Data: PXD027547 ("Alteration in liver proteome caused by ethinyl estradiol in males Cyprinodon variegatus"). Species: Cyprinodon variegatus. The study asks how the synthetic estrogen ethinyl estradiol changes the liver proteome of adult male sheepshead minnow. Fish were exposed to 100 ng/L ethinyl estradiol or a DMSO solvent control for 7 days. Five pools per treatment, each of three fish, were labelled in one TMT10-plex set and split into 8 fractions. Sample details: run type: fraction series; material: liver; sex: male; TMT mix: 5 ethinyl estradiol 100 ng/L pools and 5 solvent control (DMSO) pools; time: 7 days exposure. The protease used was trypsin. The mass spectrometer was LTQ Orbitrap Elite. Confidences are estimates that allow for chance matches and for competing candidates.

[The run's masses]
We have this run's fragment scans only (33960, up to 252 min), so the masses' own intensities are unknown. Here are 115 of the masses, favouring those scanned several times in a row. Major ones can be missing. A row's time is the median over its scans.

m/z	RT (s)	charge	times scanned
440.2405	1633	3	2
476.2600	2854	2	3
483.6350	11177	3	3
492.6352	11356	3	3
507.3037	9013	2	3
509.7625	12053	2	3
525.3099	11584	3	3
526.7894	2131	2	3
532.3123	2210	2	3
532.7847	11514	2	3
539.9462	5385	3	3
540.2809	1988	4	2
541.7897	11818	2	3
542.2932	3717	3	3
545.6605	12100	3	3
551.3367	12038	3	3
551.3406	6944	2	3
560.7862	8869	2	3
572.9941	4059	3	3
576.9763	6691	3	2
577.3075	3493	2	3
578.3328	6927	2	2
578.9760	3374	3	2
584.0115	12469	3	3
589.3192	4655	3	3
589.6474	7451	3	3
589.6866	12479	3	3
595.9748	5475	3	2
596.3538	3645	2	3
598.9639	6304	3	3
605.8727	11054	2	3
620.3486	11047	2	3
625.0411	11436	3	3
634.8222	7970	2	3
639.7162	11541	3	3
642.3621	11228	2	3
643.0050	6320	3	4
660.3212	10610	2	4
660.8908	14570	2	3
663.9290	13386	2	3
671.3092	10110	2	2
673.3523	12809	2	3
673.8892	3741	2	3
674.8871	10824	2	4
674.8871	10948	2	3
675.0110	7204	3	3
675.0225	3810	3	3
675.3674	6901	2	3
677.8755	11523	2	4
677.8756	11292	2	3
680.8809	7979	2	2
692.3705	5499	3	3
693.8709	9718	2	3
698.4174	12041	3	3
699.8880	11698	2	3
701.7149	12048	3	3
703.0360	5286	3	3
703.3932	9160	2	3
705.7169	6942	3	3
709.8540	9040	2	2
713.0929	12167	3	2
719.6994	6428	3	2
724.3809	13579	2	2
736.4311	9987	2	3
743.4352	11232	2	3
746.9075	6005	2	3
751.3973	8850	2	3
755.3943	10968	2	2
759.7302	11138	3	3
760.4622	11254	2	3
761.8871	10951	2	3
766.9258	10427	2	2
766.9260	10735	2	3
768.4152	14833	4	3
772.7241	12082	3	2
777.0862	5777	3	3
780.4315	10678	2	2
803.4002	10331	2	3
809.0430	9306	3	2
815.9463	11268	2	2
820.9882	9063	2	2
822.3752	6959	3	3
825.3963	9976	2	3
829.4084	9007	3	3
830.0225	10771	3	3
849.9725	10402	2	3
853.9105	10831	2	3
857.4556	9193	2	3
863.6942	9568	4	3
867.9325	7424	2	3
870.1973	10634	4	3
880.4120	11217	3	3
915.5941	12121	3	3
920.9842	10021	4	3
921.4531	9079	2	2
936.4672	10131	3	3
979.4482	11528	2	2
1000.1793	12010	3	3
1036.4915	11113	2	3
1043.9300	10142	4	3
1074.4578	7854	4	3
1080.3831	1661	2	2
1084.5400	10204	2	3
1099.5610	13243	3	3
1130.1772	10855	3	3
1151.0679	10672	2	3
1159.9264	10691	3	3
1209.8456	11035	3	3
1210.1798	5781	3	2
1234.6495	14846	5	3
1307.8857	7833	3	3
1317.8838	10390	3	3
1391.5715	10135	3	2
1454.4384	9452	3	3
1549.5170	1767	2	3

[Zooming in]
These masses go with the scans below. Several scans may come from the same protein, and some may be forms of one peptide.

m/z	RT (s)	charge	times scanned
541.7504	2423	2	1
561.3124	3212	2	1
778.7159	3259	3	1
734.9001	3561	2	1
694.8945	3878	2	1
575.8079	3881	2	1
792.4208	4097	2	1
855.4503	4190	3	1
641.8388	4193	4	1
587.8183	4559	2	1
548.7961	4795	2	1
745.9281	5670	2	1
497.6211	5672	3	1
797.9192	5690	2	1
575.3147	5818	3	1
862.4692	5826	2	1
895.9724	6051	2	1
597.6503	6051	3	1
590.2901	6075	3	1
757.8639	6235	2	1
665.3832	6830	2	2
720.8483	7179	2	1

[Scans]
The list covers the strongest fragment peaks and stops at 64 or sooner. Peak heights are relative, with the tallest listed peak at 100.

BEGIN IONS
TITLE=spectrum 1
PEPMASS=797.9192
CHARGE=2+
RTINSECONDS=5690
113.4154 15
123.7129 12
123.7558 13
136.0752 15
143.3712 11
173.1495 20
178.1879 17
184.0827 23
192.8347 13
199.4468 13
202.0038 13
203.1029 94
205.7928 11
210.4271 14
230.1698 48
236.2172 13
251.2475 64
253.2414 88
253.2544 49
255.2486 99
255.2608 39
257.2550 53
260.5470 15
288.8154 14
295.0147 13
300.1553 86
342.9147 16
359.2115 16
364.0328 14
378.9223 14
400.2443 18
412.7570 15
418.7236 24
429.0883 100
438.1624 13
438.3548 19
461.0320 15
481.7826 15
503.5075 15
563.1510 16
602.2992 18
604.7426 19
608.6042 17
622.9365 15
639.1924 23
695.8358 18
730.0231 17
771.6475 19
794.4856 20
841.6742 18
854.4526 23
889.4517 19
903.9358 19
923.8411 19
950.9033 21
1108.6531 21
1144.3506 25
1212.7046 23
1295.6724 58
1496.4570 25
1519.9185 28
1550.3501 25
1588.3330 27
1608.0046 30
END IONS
Proposed peptide: no peptide assigned

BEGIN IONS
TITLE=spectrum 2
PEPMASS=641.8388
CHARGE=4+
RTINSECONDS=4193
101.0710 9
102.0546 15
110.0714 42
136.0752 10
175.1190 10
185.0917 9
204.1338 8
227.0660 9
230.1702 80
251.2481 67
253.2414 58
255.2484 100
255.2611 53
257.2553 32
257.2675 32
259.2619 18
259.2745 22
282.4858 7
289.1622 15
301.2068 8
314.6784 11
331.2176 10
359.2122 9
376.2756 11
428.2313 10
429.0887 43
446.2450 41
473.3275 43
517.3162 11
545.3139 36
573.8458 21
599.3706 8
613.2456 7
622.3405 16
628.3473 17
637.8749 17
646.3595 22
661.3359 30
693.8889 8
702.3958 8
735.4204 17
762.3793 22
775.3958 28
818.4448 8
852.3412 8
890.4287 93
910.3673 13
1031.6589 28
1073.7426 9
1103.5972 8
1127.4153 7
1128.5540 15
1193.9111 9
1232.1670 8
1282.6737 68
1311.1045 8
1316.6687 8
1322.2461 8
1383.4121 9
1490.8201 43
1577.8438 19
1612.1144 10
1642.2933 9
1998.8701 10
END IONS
Proposed peptide: (+229.16)-ESVTEDPSSEQDNSK(+229.16)PK(+229.16) - 99%
From: Serine/threonine-protein phosphatase PGAM5, mitochondrial (A0A3Q2DXG7)
Annotation: 376.2756 (y1), 473.3275 (y2), 1031.6589 (y5), 573.8458 (y6++), 637.8749 (y7++), 702.3958 (y8++), 1490.8201 (y9), 1577.8438 (y10), 359.2122 (b1), 446.2450 (b2), 545.3139 (b3), 646.3595 (b4), 775.3958 (b5), 890.4287 (b6), 693.8889 (y8-NH3++), 428.2313 (b2-H2O), 628.3473 (b4-H2O), 331.2176 (a1), 517.3162 (a3), 1282.6737 (p++), 101.0710 (imm(Q)), 102.0546 (imm(E)), 230.1702 (whole tag)

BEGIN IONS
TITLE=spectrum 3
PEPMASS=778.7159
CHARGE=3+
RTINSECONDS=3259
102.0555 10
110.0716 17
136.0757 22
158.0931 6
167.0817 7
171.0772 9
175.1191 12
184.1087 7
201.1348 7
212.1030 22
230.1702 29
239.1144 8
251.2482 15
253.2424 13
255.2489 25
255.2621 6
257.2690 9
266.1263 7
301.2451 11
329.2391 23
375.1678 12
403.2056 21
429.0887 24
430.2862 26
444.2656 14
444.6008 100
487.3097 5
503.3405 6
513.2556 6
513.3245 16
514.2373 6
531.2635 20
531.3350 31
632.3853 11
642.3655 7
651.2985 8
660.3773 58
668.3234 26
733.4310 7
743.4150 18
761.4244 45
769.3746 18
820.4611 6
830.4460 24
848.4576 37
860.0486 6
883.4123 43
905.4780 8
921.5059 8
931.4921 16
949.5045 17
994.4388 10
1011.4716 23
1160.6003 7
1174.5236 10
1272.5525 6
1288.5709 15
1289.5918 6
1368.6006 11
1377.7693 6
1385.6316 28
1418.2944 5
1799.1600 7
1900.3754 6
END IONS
Proposed peptide: (+229.16)-VTTETSTPNYQNTHQGGNR - 99%
From: Plasmolipin (A0A3Q2E1C2)
Annotation: 175.1191 (y1), 403.2056 (y4), 531.2635 (y5), 668.3234 (y6), 769.3746 (y7), 883.4123 (y8), 1011.4716 (y9), 1288.5709 (y11), 1385.6316 (y12), 329.2391 (b1), 430.2862 (b2), 531.3350 (b3), 660.3773 (b4), 761.4244 (b5), 848.4576 (b6), 949.5045 (b7), 1160.6003 (b9), 158.0931 (y1-NH3), 514.2373 (y5-NH3), 651.2985 (y6-NH3), 994.4388 (y9-NH3), 1368.6006 (y12-NH3), 513.3245 (b3-H2O), 642.3655 (b4-H2O), 743.4150 (b5-H2O), 830.4460 (b6-H2O), 931.4921 (b7-H2O), 301.2451 (a1), 503.3405 (a3), 632.3853 (a4), 733.4310 (a5), 820.4611 (a6), 921.5059 (a7), 184.1087 (int PN-CO), 212.1030 (int PN), 239.1144 (int TH), 266.1263 (int HQ), 375.1678 (int PNY), 102.0555 (imm(E)), 110.0716 (imm(H)), 136.0757 (imm(Y)), 230.1702 (whole tag)

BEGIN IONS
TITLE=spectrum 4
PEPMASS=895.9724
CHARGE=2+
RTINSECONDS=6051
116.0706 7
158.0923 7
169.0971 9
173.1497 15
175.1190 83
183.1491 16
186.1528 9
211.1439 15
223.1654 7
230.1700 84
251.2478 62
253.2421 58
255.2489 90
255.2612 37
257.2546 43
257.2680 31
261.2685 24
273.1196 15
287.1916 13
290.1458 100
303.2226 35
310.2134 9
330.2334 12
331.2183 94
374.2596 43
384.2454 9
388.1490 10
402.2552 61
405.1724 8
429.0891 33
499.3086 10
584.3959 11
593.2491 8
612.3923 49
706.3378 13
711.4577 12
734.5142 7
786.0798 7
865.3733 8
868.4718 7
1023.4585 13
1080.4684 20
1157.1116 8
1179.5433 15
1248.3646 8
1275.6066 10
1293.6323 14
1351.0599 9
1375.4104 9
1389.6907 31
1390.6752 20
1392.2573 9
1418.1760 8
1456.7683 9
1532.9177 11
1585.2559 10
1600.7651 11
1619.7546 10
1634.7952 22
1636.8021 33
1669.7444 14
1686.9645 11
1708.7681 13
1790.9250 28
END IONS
Proposed peptide: (+229.16)-TAPLVGSTELSTDDR - 99%
From: SEC24 homolog D, COPII coat complex component (A0A3Q2GRL7)
Annotation: 175.1190 (y1), 290.1458 (y2), 405.1724 (y3), 593.2491 (y5), 706.3378 (y6), 1023.4585 (y9), 1179.5433 (y11), 1389.6907 (y13), 331.2183 (b1), 402.2552 (b2), 499.3086 (b3), 612.3923 (b4), 711.4577 (b5), 158.0923 (y1-NH3), 273.1196 (y2-NH3), 388.1490 (y3-NH3), 1275.6066 (y12-NH3), 384.2454 (b2-H2O), 303.2226 (a1), 374.2596 (a2), 584.3959 (a4), 1790.9250 (p), 169.0971 (int AP), 183.1491 (int PL-CO), 211.1439 (int PL), 310.2134 (int PLV), 230.1700 (whole tag)

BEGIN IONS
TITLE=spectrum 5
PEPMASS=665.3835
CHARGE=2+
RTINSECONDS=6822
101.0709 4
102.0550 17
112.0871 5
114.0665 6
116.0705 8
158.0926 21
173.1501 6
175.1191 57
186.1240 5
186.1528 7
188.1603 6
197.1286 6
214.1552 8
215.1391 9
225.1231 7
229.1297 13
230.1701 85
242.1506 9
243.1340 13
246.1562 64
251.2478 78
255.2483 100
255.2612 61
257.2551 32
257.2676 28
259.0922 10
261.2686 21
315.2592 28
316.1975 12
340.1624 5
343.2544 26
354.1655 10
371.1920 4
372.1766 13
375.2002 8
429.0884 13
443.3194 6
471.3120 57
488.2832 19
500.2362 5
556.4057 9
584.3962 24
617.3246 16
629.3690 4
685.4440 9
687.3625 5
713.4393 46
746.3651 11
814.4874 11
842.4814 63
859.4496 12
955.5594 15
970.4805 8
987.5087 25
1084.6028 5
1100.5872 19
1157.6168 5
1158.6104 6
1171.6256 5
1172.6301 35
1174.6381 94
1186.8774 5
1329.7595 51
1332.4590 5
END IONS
Proposed peptide: (+229.16)-LQIEELEAR - 99%
From: NADH dehydrogenase [ubiquinone] 1 alpha subcomplex subunit 13 (A0A3Q2DTT1)
Annotation: 175.1191 (y1), 246.1562 (y2), 375.2002 (y3), 488.2832 (y4), 617.3246 (y5), 746.3651 (y6), 859.4496 (y7), 987.5087 (y8), 343.2544 (b1), 471.3120 (b2), 584.3962 (b3), 713.4393 (b4), 842.4814 (b5), 955.5594 (b6), 1084.6028 (b7), 158.0926 (y1-NH3), 229.1297 (y2-NH3), 970.4805 (y8-NH3), 315.2592 (a1), 443.3194 (a2), 556.4057 (a3), 685.4440 (a4), 814.4874 (a5), 1329.7595 (p), 354.1655 (int IEE-H2O), 371.1920 (int QIE), 372.1766 (int IEE), 500.2362 (int QIEE), 101.0709 (imm(Q)), 102.0550 (imm(E)), 112.0871 (imm(R-NH3)), 230.1701 (whole tag)

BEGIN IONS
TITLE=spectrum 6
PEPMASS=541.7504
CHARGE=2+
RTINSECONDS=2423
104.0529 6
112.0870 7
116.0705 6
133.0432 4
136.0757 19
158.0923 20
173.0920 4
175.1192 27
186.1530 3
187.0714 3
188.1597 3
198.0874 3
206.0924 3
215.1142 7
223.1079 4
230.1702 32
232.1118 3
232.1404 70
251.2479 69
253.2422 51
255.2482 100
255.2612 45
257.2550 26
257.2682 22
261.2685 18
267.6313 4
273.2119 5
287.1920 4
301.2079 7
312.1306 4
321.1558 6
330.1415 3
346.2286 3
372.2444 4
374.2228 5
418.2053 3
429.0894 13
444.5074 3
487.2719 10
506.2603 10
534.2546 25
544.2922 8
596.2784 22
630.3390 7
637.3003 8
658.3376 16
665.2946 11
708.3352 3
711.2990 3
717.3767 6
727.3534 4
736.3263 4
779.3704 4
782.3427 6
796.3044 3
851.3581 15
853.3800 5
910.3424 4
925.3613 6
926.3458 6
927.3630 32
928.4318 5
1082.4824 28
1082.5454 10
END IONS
Proposed peptide: (+229.16)-GSC(+57.02)MADGR - 99%
From: Beta-2-glycoprotein 1 (A0A3Q2GH36)
Annotation: 175.1192 (y1), 232.1404 (y2), 418.2053 (y4), 796.3044 (y7), 287.1920 (b1), 374.2228 (b2), 534.2546 (b3), 665.2946 (b4), 736.3263 (b5), 851.3581 (b6), 158.0923 (y1-NH3), 215.1142 (y2-NH3), 330.1415 (y3-NH3), 346.2286 (a2), 506.2603 (a3), 637.3003 (a4), 708.3352 (a5), 104.0529 (imm(M)), 112.0870 (imm(R-NH3)), 133.0432 (imm(C(cam))), 230.1702 (whole tag)

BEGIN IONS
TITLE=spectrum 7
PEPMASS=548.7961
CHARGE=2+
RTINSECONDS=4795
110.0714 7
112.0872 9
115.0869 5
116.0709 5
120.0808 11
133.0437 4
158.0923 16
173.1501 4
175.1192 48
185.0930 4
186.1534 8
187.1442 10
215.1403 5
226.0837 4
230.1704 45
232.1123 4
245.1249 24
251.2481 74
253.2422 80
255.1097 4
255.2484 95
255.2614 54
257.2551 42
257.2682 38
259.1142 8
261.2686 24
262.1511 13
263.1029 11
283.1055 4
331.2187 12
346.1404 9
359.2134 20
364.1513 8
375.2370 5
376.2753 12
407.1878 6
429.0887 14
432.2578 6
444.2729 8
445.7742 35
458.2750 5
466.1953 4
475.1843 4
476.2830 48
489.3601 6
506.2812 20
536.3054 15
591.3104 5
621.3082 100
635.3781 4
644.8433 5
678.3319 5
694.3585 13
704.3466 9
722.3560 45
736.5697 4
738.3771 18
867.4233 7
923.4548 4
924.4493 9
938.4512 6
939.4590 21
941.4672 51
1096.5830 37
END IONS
Proposed peptide: (+229.16)-EFDTISR - 99%
From: N-ethylmaleimide-sensitive factor attachment protein, alpha b (A0A3Q2G9D7)
Annotation: 175.1192 (y1), 262.1511 (y2), 375.2370 (y3), 476.2830 (y4), 591.3104 (y5), 738.3771 (y6), 359.2134 (b1), 506.2812 (b2), 621.3082 (b3), 722.3560 (b4), 158.0923 (y1-NH3), 245.1249 (y2-NH3), 458.2750 (y4-H2O), 704.3466 (b4-H2O), 331.2187 (a1), 694.3585 (a4), 1096.5830 (p), 346.1404 (int FDT-H2O), 364.1513 (int FDT), 112.0872 (imm(R-NH3)), 120.0808 (imm(F)), 230.1704 (whole tag)

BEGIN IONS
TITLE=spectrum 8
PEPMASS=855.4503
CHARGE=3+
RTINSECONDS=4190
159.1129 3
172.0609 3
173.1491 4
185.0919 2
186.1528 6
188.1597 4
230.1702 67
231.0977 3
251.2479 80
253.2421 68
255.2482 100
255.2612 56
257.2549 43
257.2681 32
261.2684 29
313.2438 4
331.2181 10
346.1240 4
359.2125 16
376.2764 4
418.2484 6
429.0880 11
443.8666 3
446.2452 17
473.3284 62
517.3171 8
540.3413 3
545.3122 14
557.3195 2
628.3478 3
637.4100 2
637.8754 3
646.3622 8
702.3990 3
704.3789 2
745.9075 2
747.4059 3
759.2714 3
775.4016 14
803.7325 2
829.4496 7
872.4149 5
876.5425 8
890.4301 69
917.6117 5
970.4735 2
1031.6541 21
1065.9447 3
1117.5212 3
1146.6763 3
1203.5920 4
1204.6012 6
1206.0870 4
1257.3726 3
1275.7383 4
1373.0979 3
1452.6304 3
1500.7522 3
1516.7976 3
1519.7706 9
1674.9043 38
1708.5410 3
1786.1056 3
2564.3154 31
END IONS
The same neutral mass as scan 2, in a different charge state and at about the same time. Shared peaks include that scan's b4, b5, b6, y1, y2, y5, y7++ and y8++.
Proposed peptide: (+229.16)-ESVTEDPSSEQDNSK(+229.16)PK(+229.16) - 99%
From: Serine/threonine-protein phosphatase PGAM5, mitochondrial (A0A3Q2DXG7)
Annotation: 376.2764 (y1), 473.3284 (y2), 917.6117 (y4), 1031.6541 (y5), 1146.6763 (y6), 637.8754 (y7++), 702.3990 (y8++), 745.9075 (y9++), 1674.9043 (y11), 359.2125 (b1), 446.2452 (b2), 545.3122 (b3), 646.3622 (b4), 775.4016 (b5), 890.4301 (b6), 829.4496 (y11-NH3++), 628.3478 (b4-H2O), 872.4149 (b6-H2O), 331.2181 (a1), 418.2484 (a2), 517.3171 (a3), 747.4059 (a5), 2564.3154 (p), 346.1240 (int TED), 230.1702 (whole tag)

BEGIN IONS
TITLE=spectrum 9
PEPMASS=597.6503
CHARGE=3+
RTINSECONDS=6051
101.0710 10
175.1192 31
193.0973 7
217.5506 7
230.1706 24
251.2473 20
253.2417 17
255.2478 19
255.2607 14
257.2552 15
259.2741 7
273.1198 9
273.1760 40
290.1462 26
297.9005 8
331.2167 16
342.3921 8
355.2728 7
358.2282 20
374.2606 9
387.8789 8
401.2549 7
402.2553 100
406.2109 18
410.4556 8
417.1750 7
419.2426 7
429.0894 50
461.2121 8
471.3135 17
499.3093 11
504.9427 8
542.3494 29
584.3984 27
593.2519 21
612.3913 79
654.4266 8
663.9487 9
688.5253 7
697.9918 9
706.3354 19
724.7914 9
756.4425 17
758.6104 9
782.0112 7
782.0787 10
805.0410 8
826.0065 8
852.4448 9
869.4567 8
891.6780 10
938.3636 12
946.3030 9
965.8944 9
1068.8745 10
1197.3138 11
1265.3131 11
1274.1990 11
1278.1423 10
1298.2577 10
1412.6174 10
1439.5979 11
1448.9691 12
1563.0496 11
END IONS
The same neutral mass as scan 4, in a different charge state and at about the same time. Recurring here: that scan's b1, b2, b3, b4, y1, y2, y5 and y6.
Proposed peptide: (+229.16)-TAPLVGSTELSTDDR - 99%
From: SEC24 homolog D, COPII coat complex component (A0A3Q2GRL7)
Annotation: 175.1192 (y1), 290.1462 (y2), 593.2519 (y5), 706.3354 (y6), 331.2167 (b1), 402.2553 (b2), 499.3093 (b3), 612.3913 (b4), 273.1198 (y2-NH3), 374.2606 (a2), 471.3135 (a3), 584.3984 (a4), 230.1706 (whole tag)

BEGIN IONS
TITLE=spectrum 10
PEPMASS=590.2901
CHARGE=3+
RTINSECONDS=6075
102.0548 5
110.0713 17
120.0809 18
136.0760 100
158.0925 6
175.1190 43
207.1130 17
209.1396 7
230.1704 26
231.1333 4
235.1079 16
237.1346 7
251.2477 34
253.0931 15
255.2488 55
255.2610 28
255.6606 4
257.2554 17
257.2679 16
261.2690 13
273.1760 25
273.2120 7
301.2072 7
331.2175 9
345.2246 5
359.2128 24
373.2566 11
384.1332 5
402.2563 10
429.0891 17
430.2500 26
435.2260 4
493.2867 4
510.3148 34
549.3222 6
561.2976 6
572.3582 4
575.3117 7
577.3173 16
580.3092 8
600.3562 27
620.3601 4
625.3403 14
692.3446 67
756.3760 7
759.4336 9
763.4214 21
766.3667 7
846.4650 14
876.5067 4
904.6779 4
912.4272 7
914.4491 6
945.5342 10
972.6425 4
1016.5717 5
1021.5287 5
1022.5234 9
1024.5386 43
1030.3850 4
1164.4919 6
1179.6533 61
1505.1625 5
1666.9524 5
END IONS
Proposed peptide: (+229.16)-EAFDYGTMDHVVR - 99%
From: NAD(P) transhydrogenase, mitochondrial (A0A3Q2D1J0)
Annotation: 175.1190 (y1), 373.2566 (y3), 510.3148 (y4), 255.6606 (y4++), 625.3403 (y5), 756.3760 (y6), 914.4491 (y8), 359.2128 (b1), 430.2500 (b2), 577.3173 (b3), 692.3446 (b4), 912.4272 (b6), 158.0925 (y1-NH3), 493.2867 (y4-NH3), 331.2175 (a1), 402.2563 (a2), 549.3222 (a3), 209.1396 (int HV-CO), 237.1346 (int HV), 253.0931 (int DH), 384.1332 (int MDH), 102.0548 (imm(E)), 110.0713 (imm(H)), 120.0809 (imm(F)), 136.0760 (imm(Y)), 230.1704 (whole tag)

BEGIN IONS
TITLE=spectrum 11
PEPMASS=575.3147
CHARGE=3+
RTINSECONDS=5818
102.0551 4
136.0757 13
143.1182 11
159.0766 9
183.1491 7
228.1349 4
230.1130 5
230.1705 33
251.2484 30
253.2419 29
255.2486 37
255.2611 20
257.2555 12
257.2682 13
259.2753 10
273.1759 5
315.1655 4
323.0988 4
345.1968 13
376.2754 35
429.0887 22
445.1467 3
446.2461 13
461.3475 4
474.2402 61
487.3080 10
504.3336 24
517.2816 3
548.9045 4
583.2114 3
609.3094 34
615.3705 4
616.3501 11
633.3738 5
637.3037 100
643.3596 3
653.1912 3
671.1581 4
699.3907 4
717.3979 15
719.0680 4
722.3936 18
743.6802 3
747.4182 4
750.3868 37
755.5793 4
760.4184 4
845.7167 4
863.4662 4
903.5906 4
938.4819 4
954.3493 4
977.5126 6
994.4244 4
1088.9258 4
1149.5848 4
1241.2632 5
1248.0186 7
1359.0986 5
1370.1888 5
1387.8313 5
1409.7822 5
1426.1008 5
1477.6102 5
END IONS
Proposed peptide: (+229.16)-DEYILNNEQK(+229.16) - 99%
From: Sushi domain-containing protein (A0A3Q2FN06)
Annotation: 376.2754 (y1), 504.3336 (y2), 633.3738 (y3), 747.4182 (y4), 345.1968 (b1), 474.2402 (b2), 637.3037 (b3), 750.3868 (b4), 863.4662 (b5), 977.5126 (b6), 487.3080 (y2-NH3), 615.3705 (y3-H2O), 616.3501 (y3-NH3), 446.2461 (a2), 609.3094 (a3), 722.3936 (a4), 228.1349 (int LN), 102.0551 (imm(E)), 136.0757 (imm(Y)), 230.1705 (whole tag)

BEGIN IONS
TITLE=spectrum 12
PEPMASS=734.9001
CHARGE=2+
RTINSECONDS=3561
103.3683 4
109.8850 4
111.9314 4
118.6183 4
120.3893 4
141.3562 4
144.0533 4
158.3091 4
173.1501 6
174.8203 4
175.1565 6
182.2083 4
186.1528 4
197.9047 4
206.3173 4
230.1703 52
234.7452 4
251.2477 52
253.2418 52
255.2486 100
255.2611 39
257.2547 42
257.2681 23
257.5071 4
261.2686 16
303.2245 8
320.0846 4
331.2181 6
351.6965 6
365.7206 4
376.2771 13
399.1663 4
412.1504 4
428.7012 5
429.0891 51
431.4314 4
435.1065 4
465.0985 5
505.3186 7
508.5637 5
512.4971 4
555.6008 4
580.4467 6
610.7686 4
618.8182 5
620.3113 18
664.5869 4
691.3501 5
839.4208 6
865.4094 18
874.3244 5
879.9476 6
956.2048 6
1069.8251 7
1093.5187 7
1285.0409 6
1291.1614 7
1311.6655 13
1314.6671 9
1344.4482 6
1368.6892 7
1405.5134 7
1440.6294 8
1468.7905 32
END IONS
Proposed peptide: (+229.16)-TSSDASSVEK(+229.16) - 90%
From: Exportin-1 (A0A3Q2GM18)
Annotation: 376.2771 (y1), 505.3186 (y2), 331.2181 (b1), 620.3113 (b4), 691.3501 (b5), 865.4094 (b7), 1093.5187 (b9), 303.2245 (a1), 1468.7905 (p), 230.1703 (whole tag)

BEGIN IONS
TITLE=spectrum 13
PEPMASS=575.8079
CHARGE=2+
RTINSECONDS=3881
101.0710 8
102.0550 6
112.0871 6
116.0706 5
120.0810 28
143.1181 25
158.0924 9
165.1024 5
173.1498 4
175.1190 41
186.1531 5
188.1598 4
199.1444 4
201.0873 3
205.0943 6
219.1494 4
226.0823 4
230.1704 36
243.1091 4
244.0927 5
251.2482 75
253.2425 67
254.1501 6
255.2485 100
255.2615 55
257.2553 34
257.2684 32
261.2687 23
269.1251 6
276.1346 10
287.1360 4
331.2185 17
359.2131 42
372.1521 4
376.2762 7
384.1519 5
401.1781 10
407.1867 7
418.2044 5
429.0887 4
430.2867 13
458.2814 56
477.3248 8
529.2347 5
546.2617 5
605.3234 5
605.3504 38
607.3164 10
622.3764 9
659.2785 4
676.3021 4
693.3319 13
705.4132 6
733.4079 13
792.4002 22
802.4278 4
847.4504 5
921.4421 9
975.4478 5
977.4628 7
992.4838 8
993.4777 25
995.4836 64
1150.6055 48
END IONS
Proposed peptide: (+229.16)-EVFQNER - 99%
From: NAD(P) transhydrogenase, mitochondrial (A0A3Q2D1J0)
Annotation: 175.1190 (y1), 418.2044 (y3), 546.2617 (y4), 693.3319 (y5), 792.4002 (y6), 359.2131 (b1), 458.2814 (b2), 605.3504 (b3), 733.4079 (b4), 847.4504 (b5), 158.0924 (y1-NH3), 287.1360 (y2-NH3), 401.1781 (y3-NH3), 529.2347 (y4-NH3), 676.3021 (y5-NH3), 331.2185 (a1), 430.2867 (a2), 705.4132 (a4), 1150.6055 (p), 372.1521 (int QNE), 101.0710 (imm(Q)), 102.0550 (imm(E)), 112.0871 (imm(R-NH3)), 120.0810 (imm(F)), 230.1704 (whole tag)

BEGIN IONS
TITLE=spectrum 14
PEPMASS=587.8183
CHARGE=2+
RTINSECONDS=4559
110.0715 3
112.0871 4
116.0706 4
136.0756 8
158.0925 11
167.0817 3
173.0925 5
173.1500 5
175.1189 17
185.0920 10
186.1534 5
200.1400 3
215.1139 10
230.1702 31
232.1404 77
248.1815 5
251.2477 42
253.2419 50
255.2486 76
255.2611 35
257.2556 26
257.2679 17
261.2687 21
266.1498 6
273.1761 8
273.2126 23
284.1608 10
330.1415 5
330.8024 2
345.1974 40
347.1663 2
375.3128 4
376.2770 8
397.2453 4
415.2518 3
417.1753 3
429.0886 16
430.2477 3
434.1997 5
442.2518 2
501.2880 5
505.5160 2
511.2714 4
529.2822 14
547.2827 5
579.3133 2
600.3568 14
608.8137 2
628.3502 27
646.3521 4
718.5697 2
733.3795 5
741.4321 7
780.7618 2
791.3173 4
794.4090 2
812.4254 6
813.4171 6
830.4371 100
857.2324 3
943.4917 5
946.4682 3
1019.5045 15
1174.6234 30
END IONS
Proposed peptide: (+229.16)-DPSVLSN(+0.98)GR - 99%
From: Serine/threonine-protein phosphatase PGAM5, mitochondrial (A0A3Q2DXG7)
Annotation: 175.1189 (y1), 232.1404 (y2), 347.1663 (y3), 434.1997 (y4), 547.2827 (y5), 646.3521 (y6), 733.3795 (y7), 830.4371 (y8), 345.1974 (b1), 442.2518 (b2), 529.2822 (b3), 628.3502 (b4), 741.4321 (b5), 943.4917 (b7), 158.0925 (y1-NH3), 215.1139 (y2-NH3), 330.1415 (y3-NH3), 417.1753 (y4-NH3), 812.4254 (y8-H2O), 813.4171 (y8-NH3), 511.2714 (b3-H2O), 501.2880 (a3), 600.3568 (a4), 1174.6234 (p), 167.0817 (int PS-H2O), 185.0920 (int PS), 266.1498 (int PSV-H2O), 284.1608 (int PSV), 397.2453 (int PSVL), 112.0871 (imm(R-NH3)), 230.1702 (whole tag)

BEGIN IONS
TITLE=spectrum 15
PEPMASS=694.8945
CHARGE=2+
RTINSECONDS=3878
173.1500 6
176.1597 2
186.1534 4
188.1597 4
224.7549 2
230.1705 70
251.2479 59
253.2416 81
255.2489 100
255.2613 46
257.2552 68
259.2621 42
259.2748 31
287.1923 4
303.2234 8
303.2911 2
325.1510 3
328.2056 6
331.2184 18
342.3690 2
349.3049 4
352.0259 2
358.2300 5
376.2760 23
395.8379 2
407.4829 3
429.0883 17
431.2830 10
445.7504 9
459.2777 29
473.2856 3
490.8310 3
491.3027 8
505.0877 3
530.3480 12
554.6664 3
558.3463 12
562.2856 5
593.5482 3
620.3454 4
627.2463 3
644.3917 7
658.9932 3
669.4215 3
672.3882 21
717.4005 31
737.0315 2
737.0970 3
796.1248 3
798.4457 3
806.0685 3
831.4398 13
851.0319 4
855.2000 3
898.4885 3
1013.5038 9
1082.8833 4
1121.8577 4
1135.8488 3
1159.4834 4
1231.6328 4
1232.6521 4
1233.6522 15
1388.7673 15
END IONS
Proposed peptide: (+229.16)-TQVNPEDK(+229.16) - 99%
From: 60S ribosomal protein L7a (A0A3Q2E8Q3)
Annotation: 376.2760 (y1), 491.3027 (y2), 620.3454 (y3), 717.4005 (y4), 831.4398 (y5), 331.2184 (b1), 459.2777 (b2), 558.3463 (b3), 672.3882 (b4), 898.4885 (b6), 1013.5038 (b7), 303.2234 (a1), 431.2830 (a2), 530.3480 (a3), 644.3917 (a4), 230.1705 (whole tag)

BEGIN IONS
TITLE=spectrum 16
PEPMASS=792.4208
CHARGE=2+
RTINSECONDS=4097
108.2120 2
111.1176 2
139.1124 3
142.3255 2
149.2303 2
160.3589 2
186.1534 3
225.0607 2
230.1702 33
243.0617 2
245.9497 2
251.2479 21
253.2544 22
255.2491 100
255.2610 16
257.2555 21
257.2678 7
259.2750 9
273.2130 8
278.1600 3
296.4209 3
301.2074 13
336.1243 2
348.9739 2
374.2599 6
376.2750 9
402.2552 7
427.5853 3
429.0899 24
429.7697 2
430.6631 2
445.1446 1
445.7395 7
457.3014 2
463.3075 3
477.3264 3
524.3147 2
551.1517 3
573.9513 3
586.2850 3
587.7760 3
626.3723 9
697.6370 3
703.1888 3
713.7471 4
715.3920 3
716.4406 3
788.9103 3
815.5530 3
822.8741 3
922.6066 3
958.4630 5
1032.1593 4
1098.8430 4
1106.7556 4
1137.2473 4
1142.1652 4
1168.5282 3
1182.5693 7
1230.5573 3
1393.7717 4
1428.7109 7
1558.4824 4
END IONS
Proposed peptide: (+229.16)-ATPESQDYSK(+229.16) - 99%
From: Keratin, type I cytoskeletal 13-like (A0A3Q2GAP0) (or a close relative)
Annotation: 376.2750 (y1), 463.3075 (y2), 626.3723 (y3), 1182.5693 (y8), 301.2074 (b1), 402.2552 (b2), 715.3920 (b5), 958.4630 (b7), 273.2130 (a1), 374.2599 (a2), 230.1702 (whole tag)

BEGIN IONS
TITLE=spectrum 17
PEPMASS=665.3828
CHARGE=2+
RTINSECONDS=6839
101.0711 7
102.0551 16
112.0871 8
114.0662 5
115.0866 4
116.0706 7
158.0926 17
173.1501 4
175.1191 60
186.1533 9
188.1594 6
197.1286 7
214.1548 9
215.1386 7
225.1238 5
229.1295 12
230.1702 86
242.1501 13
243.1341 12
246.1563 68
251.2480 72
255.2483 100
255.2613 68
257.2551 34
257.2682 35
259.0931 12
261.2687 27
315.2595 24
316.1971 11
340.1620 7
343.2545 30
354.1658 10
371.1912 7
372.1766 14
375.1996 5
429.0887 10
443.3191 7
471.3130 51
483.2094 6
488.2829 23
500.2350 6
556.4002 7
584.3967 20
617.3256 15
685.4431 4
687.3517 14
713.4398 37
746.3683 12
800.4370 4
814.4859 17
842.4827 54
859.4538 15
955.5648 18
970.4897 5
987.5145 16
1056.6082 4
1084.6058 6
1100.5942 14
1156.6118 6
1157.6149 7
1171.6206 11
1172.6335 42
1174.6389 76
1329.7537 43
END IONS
The same precursor as scan 5 and at about the same time. Shared peaks include that scan's y1, y2, y3, y4, y5, y6, y7 and y8.
Proposed peptide: (+229.16)-LQIEELEAR - 99%
From: NADH dehydrogenase [ubiquinone] 1 alpha subcomplex subunit 13 (A0A3Q2DTT1)
Annotation: 175.1191 (y1), 246.1563 (y2), 375.1996 (y3), 488.2829 (y4), 617.3256 (y5), 746.3683 (y6), 859.4538 (y7), 987.5145 (y8), 343.2545 (b1), 471.3130 (b2), 584.3967 (b3), 713.4398 (b4), 842.4827 (b5), 955.5648 (b6), 1084.6058 (b7), 158.0926 (y1-NH3), 229.1295 (y2-NH3), 970.4897 (y8-NH3), 315.2595 (a1), 443.3191 (a2), 556.4002 (a3), 685.4431 (a4), 814.4859 (a5), 1056.6082 (a7), 1329.7537 (p), 354.1658 (int IEE-H2O), 371.1912 (int QIE), 372.1766 (int IEE), 500.2350 (int QIEE), 101.0711 (imm(Q)), 102.0551 (imm(E)), 112.0871 (imm(R-NH3)), 230.1702 (whole tag)

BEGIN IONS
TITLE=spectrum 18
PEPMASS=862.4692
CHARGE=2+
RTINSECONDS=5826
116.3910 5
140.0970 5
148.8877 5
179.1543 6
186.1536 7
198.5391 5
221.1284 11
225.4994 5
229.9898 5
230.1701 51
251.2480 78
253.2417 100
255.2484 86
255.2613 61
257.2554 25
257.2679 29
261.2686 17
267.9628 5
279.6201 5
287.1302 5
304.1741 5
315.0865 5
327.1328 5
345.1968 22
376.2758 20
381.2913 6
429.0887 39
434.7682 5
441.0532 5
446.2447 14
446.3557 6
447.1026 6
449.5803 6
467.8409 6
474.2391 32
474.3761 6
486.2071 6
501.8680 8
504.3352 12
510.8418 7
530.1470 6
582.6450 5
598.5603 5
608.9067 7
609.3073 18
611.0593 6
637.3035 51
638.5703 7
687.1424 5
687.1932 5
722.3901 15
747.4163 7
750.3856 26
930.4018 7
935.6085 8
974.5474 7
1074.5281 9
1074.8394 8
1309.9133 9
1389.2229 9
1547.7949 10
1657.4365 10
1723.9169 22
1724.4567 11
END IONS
Same neutral mass as scan 11, in a different charge state and at about the same time. The peaks in common include scan 11's b1, b2, b3, b4, y1, y2 and y4.
Proposed peptide: (+229.16)-DEYILNNEQK(+229.16) - 99%
From: Sushi domain-containing protein (A0A3Q2FN06)
Annotation: 376.2758 (y1), 504.3352 (y2), 747.4163 (y4), 974.5474 (y6), 345.1968 (b1), 474.2391 (b2), 637.3035 (b3), 750.3856 (b4), 1074.5281 (b7-NH3), 446.2447 (a2), 609.3073 (a3), 722.3901 (a4), 1723.9169 (p), 230.1701 (whole tag)

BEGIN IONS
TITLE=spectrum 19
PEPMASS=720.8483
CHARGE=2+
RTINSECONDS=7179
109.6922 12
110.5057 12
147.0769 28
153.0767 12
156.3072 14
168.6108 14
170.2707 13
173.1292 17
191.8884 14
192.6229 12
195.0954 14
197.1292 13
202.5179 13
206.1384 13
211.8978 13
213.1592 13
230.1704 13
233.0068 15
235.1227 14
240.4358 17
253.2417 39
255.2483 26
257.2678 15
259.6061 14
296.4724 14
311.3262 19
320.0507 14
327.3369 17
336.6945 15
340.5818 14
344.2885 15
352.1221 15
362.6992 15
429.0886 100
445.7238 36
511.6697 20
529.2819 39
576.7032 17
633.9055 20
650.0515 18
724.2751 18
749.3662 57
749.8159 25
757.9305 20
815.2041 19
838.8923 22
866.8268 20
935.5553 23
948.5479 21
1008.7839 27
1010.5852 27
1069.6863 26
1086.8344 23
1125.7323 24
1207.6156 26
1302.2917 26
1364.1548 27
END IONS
Proposed peptide: no reliable match

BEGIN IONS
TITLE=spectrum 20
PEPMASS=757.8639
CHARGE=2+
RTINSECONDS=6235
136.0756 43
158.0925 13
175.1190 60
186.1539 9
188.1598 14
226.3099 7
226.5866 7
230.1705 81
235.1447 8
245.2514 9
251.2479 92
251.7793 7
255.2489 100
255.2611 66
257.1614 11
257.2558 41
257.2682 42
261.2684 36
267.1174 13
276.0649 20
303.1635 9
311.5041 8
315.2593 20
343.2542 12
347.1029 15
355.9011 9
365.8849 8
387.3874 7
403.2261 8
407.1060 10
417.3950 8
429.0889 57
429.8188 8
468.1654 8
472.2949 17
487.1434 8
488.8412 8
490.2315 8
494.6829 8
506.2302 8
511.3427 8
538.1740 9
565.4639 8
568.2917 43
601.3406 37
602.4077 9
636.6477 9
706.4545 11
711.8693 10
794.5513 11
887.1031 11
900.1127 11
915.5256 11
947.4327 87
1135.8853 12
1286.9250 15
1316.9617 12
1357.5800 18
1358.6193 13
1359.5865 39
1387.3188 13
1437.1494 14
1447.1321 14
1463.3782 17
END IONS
Proposed peptide: (+229.16)-LEEAC(+57.02)DMYVR - 60%; or anything else - 40%
From: N-ethylmaleimide-sensitive factor attachment protein, alpha b (A0A3Q2G9D7), if the peptide is right
Annotation: 175.1190 (y1), 568.2917 (y4), 343.2542 (b1), 472.2949 (b2), 601.3406 (b3), 947.4327 (b6), 158.0925 (y1-NH3), 257.1614 (y2-NH3), 315.2593 (a1), 347.1029 (int AC(+57.02)D), 407.1060 (int C(+57.02)DM), 136.0756 (imm(Y)), 230.1705 (whole tag)

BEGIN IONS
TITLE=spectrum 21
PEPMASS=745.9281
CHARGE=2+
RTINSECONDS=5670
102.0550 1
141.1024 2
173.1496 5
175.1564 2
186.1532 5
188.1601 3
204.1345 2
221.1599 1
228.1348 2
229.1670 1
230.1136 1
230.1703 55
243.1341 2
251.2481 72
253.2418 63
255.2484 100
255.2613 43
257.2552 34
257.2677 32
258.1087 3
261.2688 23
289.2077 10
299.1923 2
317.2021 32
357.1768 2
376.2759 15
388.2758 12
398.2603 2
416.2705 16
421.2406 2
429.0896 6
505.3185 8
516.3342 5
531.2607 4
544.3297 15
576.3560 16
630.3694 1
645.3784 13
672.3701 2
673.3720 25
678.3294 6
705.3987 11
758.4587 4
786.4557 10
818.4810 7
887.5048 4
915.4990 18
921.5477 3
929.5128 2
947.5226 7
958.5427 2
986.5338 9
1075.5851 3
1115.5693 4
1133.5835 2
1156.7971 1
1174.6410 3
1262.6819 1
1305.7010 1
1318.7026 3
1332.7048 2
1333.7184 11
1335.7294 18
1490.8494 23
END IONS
Proposed peptide: (+229.16)-SVQELEAEK(+229.16) - 99%
From: NAD(P) transhydrogenase, mitochondrial (A0A3Q2D1J0)
Annotation: 376.2759 (y1), 505.3185 (y2), 576.3560 (y3), 705.3987 (y4), 818.4810 (y5), 947.5226 (y6), 1075.5851 (y7), 1174.6410 (y8), 317.2021 (b1), 416.2705 (b2), 544.3297 (b3), 673.3720 (b4), 786.4557 (b5), 915.4990 (b6), 986.5338 (b7), 1115.5693 (b8), 929.5128 (y6-H2O), 398.2603 (b2-H2O), 289.2077 (a1), 388.2758 (a2), 516.3342 (a3), 645.3784 (a4), 758.4587 (a5), 887.5048 (a6), 958.5427 (a7), 1490.8494 (p), 357.1768 (int VQE), 102.0550 (imm(E)), 230.1703 (whole tag)

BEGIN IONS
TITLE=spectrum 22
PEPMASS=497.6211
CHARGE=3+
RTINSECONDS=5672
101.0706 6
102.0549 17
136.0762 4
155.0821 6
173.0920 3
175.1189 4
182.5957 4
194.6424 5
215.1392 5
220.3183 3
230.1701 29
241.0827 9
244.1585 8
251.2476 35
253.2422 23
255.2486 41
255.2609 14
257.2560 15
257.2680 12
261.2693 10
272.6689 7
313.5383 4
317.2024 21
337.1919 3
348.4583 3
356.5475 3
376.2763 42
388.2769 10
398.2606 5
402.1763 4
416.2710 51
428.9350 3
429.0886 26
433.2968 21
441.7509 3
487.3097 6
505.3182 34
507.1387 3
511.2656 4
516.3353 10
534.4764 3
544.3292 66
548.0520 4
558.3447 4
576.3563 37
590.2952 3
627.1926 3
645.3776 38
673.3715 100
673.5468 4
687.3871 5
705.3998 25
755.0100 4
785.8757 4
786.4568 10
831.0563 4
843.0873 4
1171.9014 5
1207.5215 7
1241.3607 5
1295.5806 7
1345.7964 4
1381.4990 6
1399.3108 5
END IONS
The same neutral mass as scan 21, in a different charge state and at about the same time. The peaks in common include that scan's b2, b3, b4, b5, y1, y2, y3 and y4.
Proposed peptide: (+229.16)-SVQELEAEK(+229.16) - 99%
From: NAD(P) transhydrogenase, mitochondrial (A0A3Q2D1J0)
Annotation: 376.2763 (y1), 505.3182 (y2), 576.3563 (y3), 705.3998 (y4), 317.2024 (b1), 416.2710 (b2), 544.3292 (b3), 673.3715 (b4), 786.4568 (b5), 487.3097 (y2-H2O), 244.1585 (y2-H2O++), 558.3447 (y3-H2O), 687.3871 (y4-H2O), 398.2606 (b2-H2O), 388.2769 (a2), 516.3353 (a3), 645.3776 (a4), 101.0706 (imm(Q)), 102.0549 (imm(E)), 230.1701 (whole tag)

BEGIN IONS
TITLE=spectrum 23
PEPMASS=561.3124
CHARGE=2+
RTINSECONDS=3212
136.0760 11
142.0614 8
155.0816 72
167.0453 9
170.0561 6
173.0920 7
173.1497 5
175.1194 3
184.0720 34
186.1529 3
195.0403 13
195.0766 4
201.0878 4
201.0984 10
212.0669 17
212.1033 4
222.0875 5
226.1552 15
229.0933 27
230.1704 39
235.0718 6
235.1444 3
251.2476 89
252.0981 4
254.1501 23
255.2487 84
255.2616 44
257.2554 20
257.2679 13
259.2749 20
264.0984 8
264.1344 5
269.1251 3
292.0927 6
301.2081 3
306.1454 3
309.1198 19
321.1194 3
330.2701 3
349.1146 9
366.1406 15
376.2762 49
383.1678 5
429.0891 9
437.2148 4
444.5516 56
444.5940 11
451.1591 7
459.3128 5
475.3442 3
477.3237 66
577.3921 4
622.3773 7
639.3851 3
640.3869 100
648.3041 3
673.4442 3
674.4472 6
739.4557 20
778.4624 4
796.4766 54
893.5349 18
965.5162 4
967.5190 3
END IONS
Proposed peptide: NNPGVYTK(+229.16) - 99%
From: trypsin (A0A3Q2CMR3)
Annotation: 376.2762 (y1), 477.3237 (y2), 640.3869 (y3), 739.4557 (y4), 796.4766 (y5), 893.5349 (y6), 229.0933 (b2), 383.1678 (b4), 459.3128 (y2-H2O), 622.3773 (y3-H2O), 778.4624 (y5-H2O), 212.0669 (b2-NH3), 309.1198 (b3-NH3), 366.1406 (b4-NH3), 201.0984 (a2), 254.1501 (int PGV), 269.1251 (int NPG), 136.0760 (imm(Y)), 230.1704 (whole tag)

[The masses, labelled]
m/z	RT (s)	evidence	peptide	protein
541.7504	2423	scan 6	(+229.16)-GSC(+57.02)MADGR	Beta-2-glycoprotein 1 (A0A3Q2GH36)
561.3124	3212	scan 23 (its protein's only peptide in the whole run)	NNPGVYTK(+229.16)	trypsin (A0A3Q2CMR3) (rests on one peptide)
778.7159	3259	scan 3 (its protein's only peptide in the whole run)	(+229.16)-VTTETSTPNYQNTHQGGNR	Plasmolipin (A0A3Q2E1C2) (rests on one peptide)
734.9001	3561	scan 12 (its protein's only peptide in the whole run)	(+229.16)-TSSDASSVEK(+229.16)	Exportin-1 (A0A3Q2GM18) (rests on one peptide)
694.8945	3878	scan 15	(+229.16)-TQVNPEDK(+229.16)	60S ribosomal protein L7a (A0A3Q2E8Q3)
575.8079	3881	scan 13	(+229.16)-EVFQNER	NAD(P) transhydrogenase, mitochondrial (A0A3Q2D1J0)
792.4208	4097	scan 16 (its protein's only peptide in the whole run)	(+229.16)-ATPESQDYSK(+229.16)	Keratin, type I cytoskeletal 13-like (A0A3Q2GAP0) (or a close relative) (rests on one peptide)
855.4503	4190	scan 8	(+229.16)-ESVTEDPSSEQDNSK(+229.16)PK(+229.16)	Serine/threonine-protein phosphatase PGAM5, mitochondrial (A0A3Q2DXG7)
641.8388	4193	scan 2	(+229.16)-ESVTEDPSSEQDNSK(+229.16)PK(+229.16)	Serine/threonine-protein phosphatase PGAM5, mitochondrial (A0A3Q2DXG7)
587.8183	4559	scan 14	(+229.16)-DPSVLSN(+0.98)GR	Serine/threonine-protein phosphatase PGAM5, mitochondrial (A0A3Q2DXG7)
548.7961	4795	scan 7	(+229.16)-EFDTISR	N-ethylmaleimide-sensitive factor attachment protein, alpha b (A0A3Q2G9D7)
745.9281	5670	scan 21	(+229.16)-SVQELEAEK(+229.16)	NAD(P) transhydrogenase, mitochondrial (A0A3Q2D1J0)
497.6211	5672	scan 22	(+229.16)-SVQELEAEK(+229.16)	NAD(P) transhydrogenase, mitochondrial (A0A3Q2D1J0)
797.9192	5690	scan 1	unassigned	-
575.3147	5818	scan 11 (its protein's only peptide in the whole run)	(+229.16)-DEYILNNEQK(+229.16)	Sushi domain-containing protein (A0A3Q2FN06) (rests on one peptide)
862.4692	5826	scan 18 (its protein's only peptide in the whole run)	(+229.16)-DEYILNNEQK(+229.16)	Sushi domain-containing protein (A0A3Q2FN06) (rests on one peptide)
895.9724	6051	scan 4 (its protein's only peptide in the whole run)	(+229.16)-TAPLVGSTELSTDDR	SEC24 homolog D, COPII coat complex component (A0A3Q2GRL7) (rests on one peptide)
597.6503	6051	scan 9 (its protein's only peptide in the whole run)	(+229.16)-TAPLVGSTELSTDDR	SEC24 homolog D, COPII coat complex component (A0A3Q2GRL7) (rests on one peptide)
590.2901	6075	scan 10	(+229.16)-EAFDYGTMDHVVR	NAD(P) transhydrogenase, mitochondrial (A0A3Q2D1J0)
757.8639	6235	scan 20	(+229.16)-LEEAC(+57.02)DMYVR (uncertain)	N-ethylmaleimide-sensitive factor attachment protein, alpha b (A0A3Q2G9D7), if the peptide is right
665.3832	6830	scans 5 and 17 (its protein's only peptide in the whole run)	(+229.16)-LQIEELEAR	NADH dehydrogenase [ubiquinone] 1 alpha subcomplex subunit 13 (A0A3Q2DTT1) (rests on one peptide)
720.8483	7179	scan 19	unassigned	-

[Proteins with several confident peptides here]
- Scans 2, 8 and 14: 2 peptides of Serine/threonine-protein phosphatase PGAM5, mitochondrial (A0A3Q2DXG7). These scans cover residues 79-87 and 91-107 of its 301 residues.
- Scans 10, 13, 21 and 22: 3 peptides of NAD(P) transhydrogenase, mitochondrial (A0A3Q2D1J0). These scans cover residues 65-71, 413-425 and 455-463 of its 1087 residues.